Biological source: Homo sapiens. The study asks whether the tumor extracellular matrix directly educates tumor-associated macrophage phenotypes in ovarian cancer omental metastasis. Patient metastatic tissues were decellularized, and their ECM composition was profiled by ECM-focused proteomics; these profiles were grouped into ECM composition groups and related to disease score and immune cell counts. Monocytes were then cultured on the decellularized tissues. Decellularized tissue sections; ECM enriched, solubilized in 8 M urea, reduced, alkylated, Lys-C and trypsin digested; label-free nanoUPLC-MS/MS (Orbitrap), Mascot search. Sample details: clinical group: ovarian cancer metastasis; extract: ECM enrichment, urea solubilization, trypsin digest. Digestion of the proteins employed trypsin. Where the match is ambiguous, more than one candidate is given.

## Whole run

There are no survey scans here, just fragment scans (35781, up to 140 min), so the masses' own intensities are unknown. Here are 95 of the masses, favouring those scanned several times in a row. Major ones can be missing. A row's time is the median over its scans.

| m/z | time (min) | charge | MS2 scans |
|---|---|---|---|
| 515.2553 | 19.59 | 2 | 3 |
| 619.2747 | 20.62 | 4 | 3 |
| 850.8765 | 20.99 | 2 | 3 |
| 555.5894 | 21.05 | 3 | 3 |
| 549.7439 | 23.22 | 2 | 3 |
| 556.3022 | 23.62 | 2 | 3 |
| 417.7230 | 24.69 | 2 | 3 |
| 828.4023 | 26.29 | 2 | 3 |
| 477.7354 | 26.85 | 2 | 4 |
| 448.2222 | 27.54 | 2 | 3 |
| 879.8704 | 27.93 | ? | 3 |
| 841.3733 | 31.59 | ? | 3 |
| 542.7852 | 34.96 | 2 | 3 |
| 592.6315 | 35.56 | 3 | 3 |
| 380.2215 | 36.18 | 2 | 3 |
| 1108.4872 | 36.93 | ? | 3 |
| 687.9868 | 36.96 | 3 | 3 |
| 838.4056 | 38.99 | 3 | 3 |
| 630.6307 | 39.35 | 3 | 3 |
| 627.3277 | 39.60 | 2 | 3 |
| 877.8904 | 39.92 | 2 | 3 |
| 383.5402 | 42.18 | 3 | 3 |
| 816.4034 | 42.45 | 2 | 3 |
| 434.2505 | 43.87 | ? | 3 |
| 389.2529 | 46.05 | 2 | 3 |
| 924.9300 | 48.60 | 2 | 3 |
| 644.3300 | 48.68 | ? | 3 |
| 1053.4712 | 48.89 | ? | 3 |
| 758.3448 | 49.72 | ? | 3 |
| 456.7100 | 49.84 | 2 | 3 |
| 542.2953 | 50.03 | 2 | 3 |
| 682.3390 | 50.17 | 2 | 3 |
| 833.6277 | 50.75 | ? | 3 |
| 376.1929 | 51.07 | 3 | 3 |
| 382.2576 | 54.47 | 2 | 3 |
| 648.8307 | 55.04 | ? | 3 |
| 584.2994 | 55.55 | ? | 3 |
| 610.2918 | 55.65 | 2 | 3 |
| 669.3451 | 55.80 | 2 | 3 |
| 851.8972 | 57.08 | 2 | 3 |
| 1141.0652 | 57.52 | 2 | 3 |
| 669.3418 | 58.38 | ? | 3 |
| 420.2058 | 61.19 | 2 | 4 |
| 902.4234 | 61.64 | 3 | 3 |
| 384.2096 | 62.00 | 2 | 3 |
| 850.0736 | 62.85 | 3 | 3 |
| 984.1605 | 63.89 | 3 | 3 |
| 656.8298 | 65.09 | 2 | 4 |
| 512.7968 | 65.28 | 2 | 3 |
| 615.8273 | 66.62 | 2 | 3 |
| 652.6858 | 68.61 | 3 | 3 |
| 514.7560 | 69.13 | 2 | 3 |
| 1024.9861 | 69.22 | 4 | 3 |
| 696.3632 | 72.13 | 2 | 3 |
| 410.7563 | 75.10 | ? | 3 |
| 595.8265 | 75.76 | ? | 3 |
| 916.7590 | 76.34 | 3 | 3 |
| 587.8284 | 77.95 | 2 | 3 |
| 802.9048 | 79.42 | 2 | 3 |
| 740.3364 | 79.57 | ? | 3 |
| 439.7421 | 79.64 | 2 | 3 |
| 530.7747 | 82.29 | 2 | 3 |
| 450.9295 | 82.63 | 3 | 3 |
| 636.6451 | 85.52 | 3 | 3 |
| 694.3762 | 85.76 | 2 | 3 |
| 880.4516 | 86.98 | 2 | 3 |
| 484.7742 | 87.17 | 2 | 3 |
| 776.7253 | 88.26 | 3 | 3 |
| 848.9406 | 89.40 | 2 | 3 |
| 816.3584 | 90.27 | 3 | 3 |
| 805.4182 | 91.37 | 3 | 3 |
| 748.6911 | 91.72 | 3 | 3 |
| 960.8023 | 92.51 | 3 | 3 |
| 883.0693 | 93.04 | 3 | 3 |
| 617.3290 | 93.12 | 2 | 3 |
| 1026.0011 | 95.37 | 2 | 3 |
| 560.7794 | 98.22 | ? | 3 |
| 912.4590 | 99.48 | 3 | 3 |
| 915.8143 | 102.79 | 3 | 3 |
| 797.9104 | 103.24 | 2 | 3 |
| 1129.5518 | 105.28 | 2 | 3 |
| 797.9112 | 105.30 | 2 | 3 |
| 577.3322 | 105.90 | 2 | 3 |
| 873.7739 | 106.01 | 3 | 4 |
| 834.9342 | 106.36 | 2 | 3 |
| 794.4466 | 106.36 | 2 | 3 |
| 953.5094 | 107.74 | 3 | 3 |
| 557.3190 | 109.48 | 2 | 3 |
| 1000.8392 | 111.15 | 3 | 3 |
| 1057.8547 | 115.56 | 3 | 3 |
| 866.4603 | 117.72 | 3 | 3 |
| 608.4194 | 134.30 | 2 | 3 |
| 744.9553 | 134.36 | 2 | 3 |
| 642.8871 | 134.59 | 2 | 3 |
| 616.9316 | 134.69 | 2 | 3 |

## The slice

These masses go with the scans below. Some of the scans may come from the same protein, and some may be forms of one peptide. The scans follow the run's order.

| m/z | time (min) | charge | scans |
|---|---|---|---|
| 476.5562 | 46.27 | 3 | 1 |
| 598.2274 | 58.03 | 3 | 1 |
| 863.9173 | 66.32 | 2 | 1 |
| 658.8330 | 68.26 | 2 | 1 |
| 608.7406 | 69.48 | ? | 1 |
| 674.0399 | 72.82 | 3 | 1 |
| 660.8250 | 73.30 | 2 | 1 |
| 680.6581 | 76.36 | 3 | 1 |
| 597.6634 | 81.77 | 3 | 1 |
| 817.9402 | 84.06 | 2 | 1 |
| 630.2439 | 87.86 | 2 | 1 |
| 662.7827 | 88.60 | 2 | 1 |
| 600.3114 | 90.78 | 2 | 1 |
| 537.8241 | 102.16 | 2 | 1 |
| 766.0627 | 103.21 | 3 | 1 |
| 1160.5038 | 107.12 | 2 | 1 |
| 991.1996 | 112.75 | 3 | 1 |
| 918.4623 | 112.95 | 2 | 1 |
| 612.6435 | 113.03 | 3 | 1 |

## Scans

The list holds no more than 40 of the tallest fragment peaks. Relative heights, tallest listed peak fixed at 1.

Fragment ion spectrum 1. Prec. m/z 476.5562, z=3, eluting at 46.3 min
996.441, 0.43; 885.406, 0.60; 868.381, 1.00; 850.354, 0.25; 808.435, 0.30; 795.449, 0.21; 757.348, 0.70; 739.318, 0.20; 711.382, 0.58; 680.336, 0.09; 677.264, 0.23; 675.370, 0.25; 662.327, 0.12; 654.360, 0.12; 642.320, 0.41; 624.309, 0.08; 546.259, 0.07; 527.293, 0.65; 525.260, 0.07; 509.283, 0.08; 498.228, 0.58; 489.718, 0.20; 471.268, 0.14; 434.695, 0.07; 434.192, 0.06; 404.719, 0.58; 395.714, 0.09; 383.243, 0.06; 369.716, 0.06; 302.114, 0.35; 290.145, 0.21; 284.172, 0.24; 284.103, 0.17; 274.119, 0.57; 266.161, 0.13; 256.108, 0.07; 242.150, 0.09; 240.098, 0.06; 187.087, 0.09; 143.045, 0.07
Interpretation: DWIQQDDGSVHK (almost certain)
Protein: Protein-glutamine gamma-glutamyltransferase 2 (TGM2, P21980)
Peak identities: y2 = 284.17; y3 = 383.24; y5 = 527.29; y6 = 642.32; y7 = 757.35; y8 = 885.41; b2 = 302.11; y2-H2O = 266.16; y5-H2O = 509.28; y6-H2O = 624.31; y8-NH3 = 868.38; y8-NH3++ = 434.70; y9-NH3 = 996.44; y9-H2O++ = 498.23; b2-H2O = 284.10; a2 = 274.12; int IQ = 242.15

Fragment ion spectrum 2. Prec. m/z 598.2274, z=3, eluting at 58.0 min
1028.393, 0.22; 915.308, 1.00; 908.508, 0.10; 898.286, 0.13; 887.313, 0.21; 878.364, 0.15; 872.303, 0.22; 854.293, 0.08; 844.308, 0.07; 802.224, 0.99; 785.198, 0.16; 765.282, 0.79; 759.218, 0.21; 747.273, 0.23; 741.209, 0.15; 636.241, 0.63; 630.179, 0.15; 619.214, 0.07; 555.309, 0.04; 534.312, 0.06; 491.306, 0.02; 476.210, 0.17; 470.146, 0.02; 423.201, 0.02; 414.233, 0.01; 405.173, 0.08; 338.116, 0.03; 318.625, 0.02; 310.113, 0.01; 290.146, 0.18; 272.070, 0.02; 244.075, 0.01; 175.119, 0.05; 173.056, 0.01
Interpretation: [Carbamyl]-EC[Carbamidomethyl]C[Carbamidomethyl]HGDLLEC[Carbamidomethyl]ADDR (highly likely)
Protein: Albumin (ALB, P02768)
Peak identities: y1 = 175.12; y2 = 290.15; y3 = 405.17; y4 = 476.21; y5 = 636.24; y5++ = 318.63; y6 = 765.28; y7 = 878.36; b1 = 173.06; b4 = 630.18; b6 = 802.22; b7 = 915.31; b8 = 1028.39; y5-NH3 = 619.21; y5-NH3++ = 310.11; y6-H2O = 747.27; a7 = 887.31; int HGDL = 423.20; int C[Carbamidomethyl]HGD = 470.15

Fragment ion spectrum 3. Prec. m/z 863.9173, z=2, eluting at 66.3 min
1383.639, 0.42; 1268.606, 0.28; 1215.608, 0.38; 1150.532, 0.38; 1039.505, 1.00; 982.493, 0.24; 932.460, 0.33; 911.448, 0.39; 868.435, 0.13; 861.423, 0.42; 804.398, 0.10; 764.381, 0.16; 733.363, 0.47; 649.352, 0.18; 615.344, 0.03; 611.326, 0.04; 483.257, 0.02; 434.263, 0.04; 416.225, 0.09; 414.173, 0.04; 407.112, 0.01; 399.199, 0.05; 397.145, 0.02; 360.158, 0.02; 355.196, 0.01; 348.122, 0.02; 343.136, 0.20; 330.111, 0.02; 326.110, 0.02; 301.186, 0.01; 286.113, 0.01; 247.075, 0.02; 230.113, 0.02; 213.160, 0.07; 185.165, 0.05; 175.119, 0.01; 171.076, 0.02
Interpretation: VLMDTQGAFDSQSTVK (almost certain)
Protein: Atlastin-3 (ATL3, Q6DD88)
Peak identities: y4 = 434.26; y6 = 649.35; y7 = 764.38; y8 = 911.45; y9 = 982.49; y10 = 1039.51; y12 = 1268.61; y13 = 1383.64; b2 = 213.16; y11-NH3 = 1150.53; a2 = 185.17; int TQ = 230.11; int MD = 247.08; int MDT-H2O = 330.11; int MDT = 348.12; int LMD = 360.16

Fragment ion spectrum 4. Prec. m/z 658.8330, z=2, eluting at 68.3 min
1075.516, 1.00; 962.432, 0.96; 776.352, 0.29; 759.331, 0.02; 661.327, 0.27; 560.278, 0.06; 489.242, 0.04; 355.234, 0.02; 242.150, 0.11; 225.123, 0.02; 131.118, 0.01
Interpretation: LQIWDTAGQER (highly likely); LQLWDTAGQER (less likely)
Protein: Ras-related protein Rab-1A (RAB1A, P62820) (or a close relative)
Peak identities, taking the likeliest candidate: y4 = 489.24; y5 = 560.28; y6 = 661.33; y7 = 776.35; y8 = 962.43; y9 = 1075.52; b2 = 242.15; b3 = 355.23; y7-NH3 = 759.33; b2-NH3 = 225.12

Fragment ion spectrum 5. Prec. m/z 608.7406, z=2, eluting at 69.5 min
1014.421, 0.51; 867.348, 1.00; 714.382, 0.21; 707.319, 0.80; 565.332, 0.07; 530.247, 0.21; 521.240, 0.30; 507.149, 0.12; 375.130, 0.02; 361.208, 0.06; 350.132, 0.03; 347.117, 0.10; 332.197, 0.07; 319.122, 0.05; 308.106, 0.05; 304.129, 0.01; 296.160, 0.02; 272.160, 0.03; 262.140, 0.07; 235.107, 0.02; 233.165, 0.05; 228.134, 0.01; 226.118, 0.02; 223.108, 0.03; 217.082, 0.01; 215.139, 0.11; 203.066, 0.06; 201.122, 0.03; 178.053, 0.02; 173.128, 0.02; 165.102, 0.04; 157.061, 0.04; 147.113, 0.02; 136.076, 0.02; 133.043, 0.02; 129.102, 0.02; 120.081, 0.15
Interpretation: SDFC[Carbamidomethyl]WC[Carbamidomethyl]VDK (almost certain)
Protein: Nidogen-2 (NID2, Q14112)
Peak identities: y1 = 147.11; y2 = 262.14; y3 = 361.21; y4 = 521.24; y5 = 707.32; y6 = 867.35; y7 = 1014.42; b2 = 203.07; b3 = 350.13; y1-H2O = 129.10; int FC[Carbamidomethyl] = 308.11; int C[Carbamidomethyl]W-CO = 319.12; int C[Carbamidomethyl]W = 347.12; int C[Carbamidomethyl]VD = 375.13; int C[Carbamidomethyl]WC[Carbamidomethyl] = 507.15; F immonium = 120.08; C(cam) immonium = 133.04

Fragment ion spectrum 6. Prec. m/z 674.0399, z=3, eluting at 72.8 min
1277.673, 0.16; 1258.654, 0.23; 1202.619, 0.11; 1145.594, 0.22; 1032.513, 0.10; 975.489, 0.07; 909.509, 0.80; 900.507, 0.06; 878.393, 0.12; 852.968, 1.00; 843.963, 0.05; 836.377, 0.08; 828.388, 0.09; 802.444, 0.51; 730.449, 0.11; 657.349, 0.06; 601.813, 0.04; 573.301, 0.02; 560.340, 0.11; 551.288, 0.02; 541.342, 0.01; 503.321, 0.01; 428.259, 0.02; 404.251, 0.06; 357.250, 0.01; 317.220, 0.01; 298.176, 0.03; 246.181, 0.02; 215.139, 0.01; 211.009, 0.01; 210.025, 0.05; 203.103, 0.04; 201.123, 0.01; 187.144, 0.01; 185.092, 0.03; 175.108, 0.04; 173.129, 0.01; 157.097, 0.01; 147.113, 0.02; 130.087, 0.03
Interpretation: TTLTGLRPGTEYGIGVSAVK (almost certain)
Protein: Tenascin (TNC, P24821)
Peak identities: y1 = 147.11; y2 = 246.18; y3 = 317.22; y4 = 404.25; y5 = 503.32; y6 = 560.34; y8 = 730.45; y13 = 1277.67; y16++ = 802.44; y17++ = 852.97; y18++ = 909.51; b2 = 203.10; y1-NH3 = 130.09; y17-H2O++ = 843.96; y18-H2O++ = 900.51; b2-H2O = 185.09; b3-H2O = 298.18; a2 = 175.11; int GV = 157.10; int TL-CO = 187.14; int TL = 215.14; int TGLR = 428.26

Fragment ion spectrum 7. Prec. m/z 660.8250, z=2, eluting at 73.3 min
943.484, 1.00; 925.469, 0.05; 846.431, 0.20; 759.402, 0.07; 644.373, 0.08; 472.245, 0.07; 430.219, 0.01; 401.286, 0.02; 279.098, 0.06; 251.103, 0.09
Interpretation: DYVPSDQDLLR (almost certain)
Protein: Guanine nucleotide-binding protein G(s) subunit alpha isoforms short (GNAS, P63092)
Peak identities: y3 = 401.29; y5 = 644.37; y6 = 759.40; y7 = 846.43; y8 = 943.48; y8++ = 472.25; b2 = 279.10; y8-H2O = 925.47; a2 = 251.10

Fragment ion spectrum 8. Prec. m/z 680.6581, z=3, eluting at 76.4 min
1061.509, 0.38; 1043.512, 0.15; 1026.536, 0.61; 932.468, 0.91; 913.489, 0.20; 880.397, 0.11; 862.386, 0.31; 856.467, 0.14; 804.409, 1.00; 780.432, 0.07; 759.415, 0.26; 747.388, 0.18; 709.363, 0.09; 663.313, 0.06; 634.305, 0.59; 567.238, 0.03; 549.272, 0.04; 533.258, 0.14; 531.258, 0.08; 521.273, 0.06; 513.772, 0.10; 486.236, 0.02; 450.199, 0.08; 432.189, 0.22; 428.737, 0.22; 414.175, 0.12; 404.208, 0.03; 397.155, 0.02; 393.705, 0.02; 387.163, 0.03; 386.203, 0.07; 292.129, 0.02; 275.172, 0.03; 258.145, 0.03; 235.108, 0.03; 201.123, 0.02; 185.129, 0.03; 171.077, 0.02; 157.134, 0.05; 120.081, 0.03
Interpretation: ALEGC[Carbamidomethyl]TFTVEGAGLTEEQK (almost certain)
Protein: Protein-glutamine gamma-glutamyltransferase 2 (TGM2, P21980)
Peak identities: y2 = 275.17; y4 = 533.26; y5 = 634.31; y6 = 747.39; y7 = 804.41; y9 = 932.47; y10 = 1061.51; y10++ = 531.26; b2 = 185.13; b8 = 880.40; y2-NH3 = 258.15; y3-H2O = 386.20; y7-H2O++ = 393.71; y10-H2O = 1043.51; b8-H2O = 862.39; a2 = 157.13; int TV = 201.12; F immonium = 120.08

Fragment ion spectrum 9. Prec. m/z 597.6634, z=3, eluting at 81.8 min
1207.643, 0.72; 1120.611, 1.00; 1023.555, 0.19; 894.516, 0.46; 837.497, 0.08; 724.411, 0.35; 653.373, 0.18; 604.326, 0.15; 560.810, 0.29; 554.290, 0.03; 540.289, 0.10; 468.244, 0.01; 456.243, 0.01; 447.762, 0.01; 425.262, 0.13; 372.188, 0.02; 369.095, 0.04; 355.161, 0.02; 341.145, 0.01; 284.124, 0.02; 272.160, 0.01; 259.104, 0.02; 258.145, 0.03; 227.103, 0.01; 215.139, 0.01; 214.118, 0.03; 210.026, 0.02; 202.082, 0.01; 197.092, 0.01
Interpretation: VNSGLISPEGLAIDHIR (almost certain)
Protein: Nidogen-2 (NID2, Q14112)
Peak identities: y3 = 425.26; y4 = 540.29; y5 = 653.37; y6 = 724.41; y7 = 837.50; y8 = 894.52; y8++ = 447.76; y9 = 1023.56; y10 = 1120.61; y10++ = 560.81; y11 = 1207.64; y11++ = 604.33; b2 = 214.12; b2-NH3 = 197.09; b3-NH3 = 284.12; b4-NH3 = 341.15; int NS = 202.08; int PE = 227.10; int SGL = 258.15; int NSG = 259.10; int NSGL = 372.19; int PEGLA = 468.24

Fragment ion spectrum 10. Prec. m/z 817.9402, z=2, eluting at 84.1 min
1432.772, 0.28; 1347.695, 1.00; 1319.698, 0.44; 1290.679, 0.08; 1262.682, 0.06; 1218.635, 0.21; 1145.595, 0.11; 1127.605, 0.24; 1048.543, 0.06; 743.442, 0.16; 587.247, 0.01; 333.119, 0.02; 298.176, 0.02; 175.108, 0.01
Interpretation: TTLTGLRPGTEYGIGV (almost certain)
Protein: Tenascin (TNC, P24821)
Peak identities: y2 = 175.11; y10 = 1048.54; y13 = 1319.70; y14 = 1432.77; b7 = 743.44; b11 = 1127.61; b12 = 1290.68; b13 = 1347.70; b3-H2O = 298.18; a12 = 1262.68

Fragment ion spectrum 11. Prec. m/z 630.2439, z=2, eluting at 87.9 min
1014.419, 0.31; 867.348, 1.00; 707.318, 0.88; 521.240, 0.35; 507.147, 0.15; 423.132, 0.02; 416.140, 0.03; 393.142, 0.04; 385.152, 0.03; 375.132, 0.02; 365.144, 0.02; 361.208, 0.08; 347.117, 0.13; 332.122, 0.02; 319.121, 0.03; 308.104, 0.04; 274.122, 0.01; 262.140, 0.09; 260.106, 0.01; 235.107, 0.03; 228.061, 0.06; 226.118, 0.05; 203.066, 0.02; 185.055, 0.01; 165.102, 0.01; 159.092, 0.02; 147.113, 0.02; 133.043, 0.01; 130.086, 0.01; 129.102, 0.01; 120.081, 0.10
Against scan 5, this peptide measures about 43.01 Da heavier. Recurring here: scan 5's y1, y2, y3, y4, y5, y6 and y7. Moved by the same mass: scan 5's b3 to 393.14.
Interpretation: [Carbamyl]-SDFC[Carbamidomethyl]WC[Carbamidomethyl]VDK (highly likely)
Protein: Nidogen-2 (NID2, Q14112)
Peak identities: y1 = 147.11; y2 = 262.14; y3 = 361.21; y4 = 521.24; y5 = 707.32; y6 = 867.35; y7 = 1014.42; b3 = 393.14; y1-H2O = 129.10; y1-NH3 = 130.09; b2-H2O = 228.06; b3-H2O = 375.13; a3 = 365.14; int C[Carbamidomethyl]V = 260.11; int FC[Carbamidomethyl] = 308.10; int C[Carbamidomethyl]W-CO = 319.12; int C[Carbamidomethyl]W = 347.12; int DFC[Carbamidomethyl] = 423.13; int C[Carbamidomethyl]WC[Carbamidomethyl] = 507.15; F immonium = 120.08; C(cam) immonium = 133.04; W immonium = 159.09

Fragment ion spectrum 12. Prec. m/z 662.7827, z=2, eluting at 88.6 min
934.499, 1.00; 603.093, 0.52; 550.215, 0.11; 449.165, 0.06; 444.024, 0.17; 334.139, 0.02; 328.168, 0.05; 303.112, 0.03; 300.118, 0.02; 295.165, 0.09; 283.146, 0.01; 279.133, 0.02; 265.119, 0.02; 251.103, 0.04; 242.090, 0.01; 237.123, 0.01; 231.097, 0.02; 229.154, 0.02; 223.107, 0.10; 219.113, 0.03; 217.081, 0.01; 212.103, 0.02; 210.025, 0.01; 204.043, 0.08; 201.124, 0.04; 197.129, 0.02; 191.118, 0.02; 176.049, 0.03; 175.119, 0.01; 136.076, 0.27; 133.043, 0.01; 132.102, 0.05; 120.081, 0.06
Interpretation: FADDTYTESYI (highly likely)
Protein: Ras-related protein Rab-1A (RAB1A, P62820) (or a close relative)
Peak identities: y1 = 132.10; y2 = 295.17; b2 = 219.11; b3 = 334.14; b4 = 449.17; b5 = 550.22; a2 = 191.12; F immonium = 120.08; Y immonium = 136.08

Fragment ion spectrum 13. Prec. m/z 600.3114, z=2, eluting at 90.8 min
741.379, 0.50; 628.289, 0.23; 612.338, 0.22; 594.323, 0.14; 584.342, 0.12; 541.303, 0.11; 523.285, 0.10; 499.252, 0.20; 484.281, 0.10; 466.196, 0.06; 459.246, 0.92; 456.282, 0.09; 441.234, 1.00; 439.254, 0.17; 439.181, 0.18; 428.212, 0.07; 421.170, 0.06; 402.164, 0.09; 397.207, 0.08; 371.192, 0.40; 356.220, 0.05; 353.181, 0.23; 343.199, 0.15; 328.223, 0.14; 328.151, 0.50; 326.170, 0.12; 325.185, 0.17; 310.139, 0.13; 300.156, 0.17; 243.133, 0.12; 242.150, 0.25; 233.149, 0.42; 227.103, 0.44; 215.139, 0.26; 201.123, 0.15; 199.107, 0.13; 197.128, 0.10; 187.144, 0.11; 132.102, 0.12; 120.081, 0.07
Interpretation: AGLELGAEPETI (almost certain)
Protein: Nidogen-2 (NID2, Q14112)
Peak identities: y1 = 132.10; y2 = 233.15; y4 = 459.25; b3 = 242.15; b4 = 371.19; b5 = 484.28; b6 = 541.30; b7 = 612.34; b8 = 741.38; y2-H2O = 215.14; y4-H2O = 441.23; b4-H2O = 353.18; b6-H2O = 523.29; b7-H2O = 594.32; a4 = 343.20; a5 = 456.28; a7 = 584.34; int EP-CO = 199.11; int EP = 227.10; int LE = 243.13; int GLE = 300.16; int PET-H2O = 310.14; int PET = 328.15; int LEL = 356.22

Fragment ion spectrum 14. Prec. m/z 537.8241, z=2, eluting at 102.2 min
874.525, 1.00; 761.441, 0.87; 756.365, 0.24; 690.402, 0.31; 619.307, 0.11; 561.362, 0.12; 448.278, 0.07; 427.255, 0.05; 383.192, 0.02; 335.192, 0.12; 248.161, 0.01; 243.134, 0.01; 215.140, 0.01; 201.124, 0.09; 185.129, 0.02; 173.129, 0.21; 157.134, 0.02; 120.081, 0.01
Interpretation: SIIAELLSTK (almost certain)
Protein: Unconventional myosin-Id (MYO1D, O94832)
Peak identities: y2 = 248.16; y3 = 335.19; y4 = 448.28; y5 = 561.36; y6 = 690.40; y7 = 761.44; y8 = 874.53; b2 = 201.12; a2 = 173.13; int IA-CO = 157.13; int IA = 185.13; int EL-CO = 215.14; int EL = 243.13; int IIAE = 427.26

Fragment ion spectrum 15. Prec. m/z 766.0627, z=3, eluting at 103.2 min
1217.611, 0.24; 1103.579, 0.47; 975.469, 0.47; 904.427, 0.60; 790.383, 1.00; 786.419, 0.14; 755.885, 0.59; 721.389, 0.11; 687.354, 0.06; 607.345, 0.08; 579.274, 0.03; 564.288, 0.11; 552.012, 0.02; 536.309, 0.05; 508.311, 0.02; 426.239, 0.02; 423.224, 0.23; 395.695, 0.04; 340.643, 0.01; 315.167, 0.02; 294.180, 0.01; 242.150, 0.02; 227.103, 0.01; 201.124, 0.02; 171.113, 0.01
Interpretation: VAAMSNLVPPVELANPENQFR (highly likely)
Protein: Guanine nucleotide-binding protein G(s) subunit alpha isoforms short (GNAS, P63092)
Peak identities: y4 = 564.29; y6 = 790.38; y6++ = 395.70; y7 = 904.43; y8 = 975.47; y13++ = 755.89; b2 = 171.11; b3 = 242.15; b7 = 687.35; b8 = 786.42; int PE = 227.10; int VPP = 294.18; int SNL = 315.17; int PPVE = 423.22; int PPVEL = 536.31; int PPVELA = 607.35

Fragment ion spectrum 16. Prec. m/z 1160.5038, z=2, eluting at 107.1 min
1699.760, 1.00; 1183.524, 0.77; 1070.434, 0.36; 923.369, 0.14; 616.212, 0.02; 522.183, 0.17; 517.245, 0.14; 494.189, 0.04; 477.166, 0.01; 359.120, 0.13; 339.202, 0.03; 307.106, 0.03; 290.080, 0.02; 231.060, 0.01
Interpretation: DDQYVPQC[Carbamidomethyl]DDLGHFIPLQC[Carbamidomethyl] (highly likely)
Protein: Nidogen-2 (NID2, Q14112)
Peak identities: y2 = 307.11; y4 = 517.25; y14 = 1699.76; b2 = 231.06; b3 = 359.12; b4 = 522.18; y2-NH3 = 290.08; a4 = 494.19; int PLQ = 339.20

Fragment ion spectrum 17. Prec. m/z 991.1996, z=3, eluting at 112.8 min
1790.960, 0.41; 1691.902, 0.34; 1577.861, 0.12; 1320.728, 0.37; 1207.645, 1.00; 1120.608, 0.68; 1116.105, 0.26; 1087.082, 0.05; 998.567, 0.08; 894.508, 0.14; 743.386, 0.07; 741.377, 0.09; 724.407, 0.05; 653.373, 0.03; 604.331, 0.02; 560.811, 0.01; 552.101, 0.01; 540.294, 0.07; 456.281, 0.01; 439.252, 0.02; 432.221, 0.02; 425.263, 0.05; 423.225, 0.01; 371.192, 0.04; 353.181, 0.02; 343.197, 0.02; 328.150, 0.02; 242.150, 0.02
Compared with scan 9, this peptide measures about 1180.61 Da heavier. The peaks in common include that scan's y4, y5, y6, y8, y10, y10++, y11 and y11++.
Interpretation: AGLELGAEPETIVNSGLISPEGLAIDHIR (almost certain)
Protein: Nidogen-2 (NID2, Q14112)
Peak identities: y3 = 425.26; y4 = 540.29; y5 = 653.37; y6 = 724.41; y8 = 894.51; y10 = 1120.61; y10++ = 560.81; y11 = 1207.65; y11++ = 604.33; y12 = 1320.73; y15 = 1577.86; y16 = 1691.90; y17 = 1790.96; y21++ = 1116.11; b3 = 242.15; b4 = 371.19; b8 = 741.38; y8-NH3++ = 439.25; b4-H2O = 353.18; a4 = 343.20; int PET = 328.15

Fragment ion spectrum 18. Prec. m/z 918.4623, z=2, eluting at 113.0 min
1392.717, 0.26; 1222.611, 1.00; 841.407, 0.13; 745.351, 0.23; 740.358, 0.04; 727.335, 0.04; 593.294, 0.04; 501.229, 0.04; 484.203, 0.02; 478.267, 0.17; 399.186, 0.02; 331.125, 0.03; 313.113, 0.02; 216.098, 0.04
Interpretation: NTDIGLPNGLTFDPFSK (almost certain)
Protein: Nidogen-2 (NID2, Q14112)
Peak identities: y4 = 478.27; y5 = 593.29; y6 = 740.36; y7 = 841.41; y11 = 1222.61; y13 = 1392.72; b2 = 216.10; b3 = 331.13; b5 = 501.23; b3-H2O = 313.11; b5-NH3 = 484.20

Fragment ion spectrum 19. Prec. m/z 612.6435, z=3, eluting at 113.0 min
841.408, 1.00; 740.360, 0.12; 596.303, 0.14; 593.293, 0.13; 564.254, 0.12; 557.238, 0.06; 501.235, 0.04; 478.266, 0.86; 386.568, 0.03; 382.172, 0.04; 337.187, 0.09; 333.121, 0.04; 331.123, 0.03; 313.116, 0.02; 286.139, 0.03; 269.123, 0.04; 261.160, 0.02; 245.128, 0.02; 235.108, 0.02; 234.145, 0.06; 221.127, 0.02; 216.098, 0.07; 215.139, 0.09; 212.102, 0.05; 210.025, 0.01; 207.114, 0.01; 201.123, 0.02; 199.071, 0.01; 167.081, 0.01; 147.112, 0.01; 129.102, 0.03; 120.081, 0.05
The same neutral mass as scan 18, in a different charge state and at about the same time. The peaks in common include that scan's b2, b3, b5, y4, y5, y6 and y7.
Interpretation: NTDIGLPNGLTFDPFSK (almost certain)
Protein: Nidogen-2 (NID2, Q14112)
Peak identities: y1 = 147.11; y2 = 234.15; y4 = 478.27; y5 = 593.29; y6 = 740.36; y7 = 841.41; b2 = 216.10; b3 = 331.12; b5 = 501.24; y1-H2O = 129.10; b2-NH3 = 199.07; b3-H2O = 313.12; b6-H2O = 596.30; int FS-CO = 207.11; int PN = 212.10; int LT = 215.14; int FS = 235.11; int PF = 245.13; int PNG = 269.12; int DIG = 286.14; F immonium = 120.08

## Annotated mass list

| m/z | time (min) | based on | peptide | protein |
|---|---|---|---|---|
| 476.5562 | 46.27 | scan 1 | DWIQQDDGSVHK | TGM2 |
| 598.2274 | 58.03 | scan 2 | [Carbamyl]-EC[Carbamidomethyl]C[Carbamidomethyl]HGDLLEC[Carbamidomethyl]ADDR | ALB |
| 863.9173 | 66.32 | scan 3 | VLMDTQGAFDSQSTVK | ATL3 |
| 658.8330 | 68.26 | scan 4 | LQIWDTAGQER | RAB1A (or a close relative) |
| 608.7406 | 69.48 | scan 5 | SDFC[Carbamidomethyl]WC[Carbamidomethyl]VDK | NID2 |
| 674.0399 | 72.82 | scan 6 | TTLTGLRPGTEYGIGVSAVK | TNC |
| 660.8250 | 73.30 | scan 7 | DYVPSDQDLLR | GNAS |
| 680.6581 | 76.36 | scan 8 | ALEGC[Carbamidomethyl]TFTVEGAGLTEEQK | TGM2 |
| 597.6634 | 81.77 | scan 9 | VNSGLISPEGLAIDHIR | NID2 |
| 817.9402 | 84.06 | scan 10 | TTLTGLRPGTEYGIGV | TNC |
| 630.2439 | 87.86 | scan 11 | [Carbamyl]-SDFC[Carbamidomethyl]WC[Carbamidomethyl]VDK | NID2 |
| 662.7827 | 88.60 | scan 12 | FADDTYTESYI | RAB1A (or a close relative) |
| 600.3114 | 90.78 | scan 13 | AGLELGAEPETI | NID2 |
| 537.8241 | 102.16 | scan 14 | SIIAELLSTK | MYO1D |
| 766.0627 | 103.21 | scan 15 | VAAMSNLVPPVELANPENQFR | GNAS |
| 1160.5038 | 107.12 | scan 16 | DDQYVPQC[Carbamidomethyl]DDLGHFIPLQC[Carbamidomethyl] | NID2 |
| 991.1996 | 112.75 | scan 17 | AGLELGAEPETIVNSGLISPEGLAIDHIR | NID2 |
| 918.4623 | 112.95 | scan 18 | NTDIGLPNGLTFDPFSK | NID2 |
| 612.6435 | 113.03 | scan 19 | NTDIGLPNGLTFDPFSK | NID2 |

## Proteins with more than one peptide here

- Scans 1 and 8: 2 peptides of Protein-glutamine gamma-glutamyltransferase 2 (TGM2, P21980). These scans cover residues 403-414 and 616-634 of its 687 residues.
- Scans 4 and 12: 2 peptides of Ras-related protein Rab-1A (RAB1A, P62820). These scans cover residues 31-41 and 62-72 of its 205 residues. Each could also come from a close relative.
- Scans 5, 9, 11, 13, 16, 17, 18 and 19: 6 peptides of Nidogen-2 (NID2, Q14112). These scans cover residues 1036-1054, 1058-1066, 1169-1197 and 1270-1286 of its 1375 residues.
- Scans 6 and 10: 2 peptides of Tenascin (TNC, P24821). These scans cover residues 950-969 of its 2201 residues.
- Scans 7 and 15: 2 peptides of Guanine nucleotide-binding protein G(s) subunit alpha isoforms short (GNAS, P63092). These scans cover residues 107-127 and 189-199 of its 394 residues.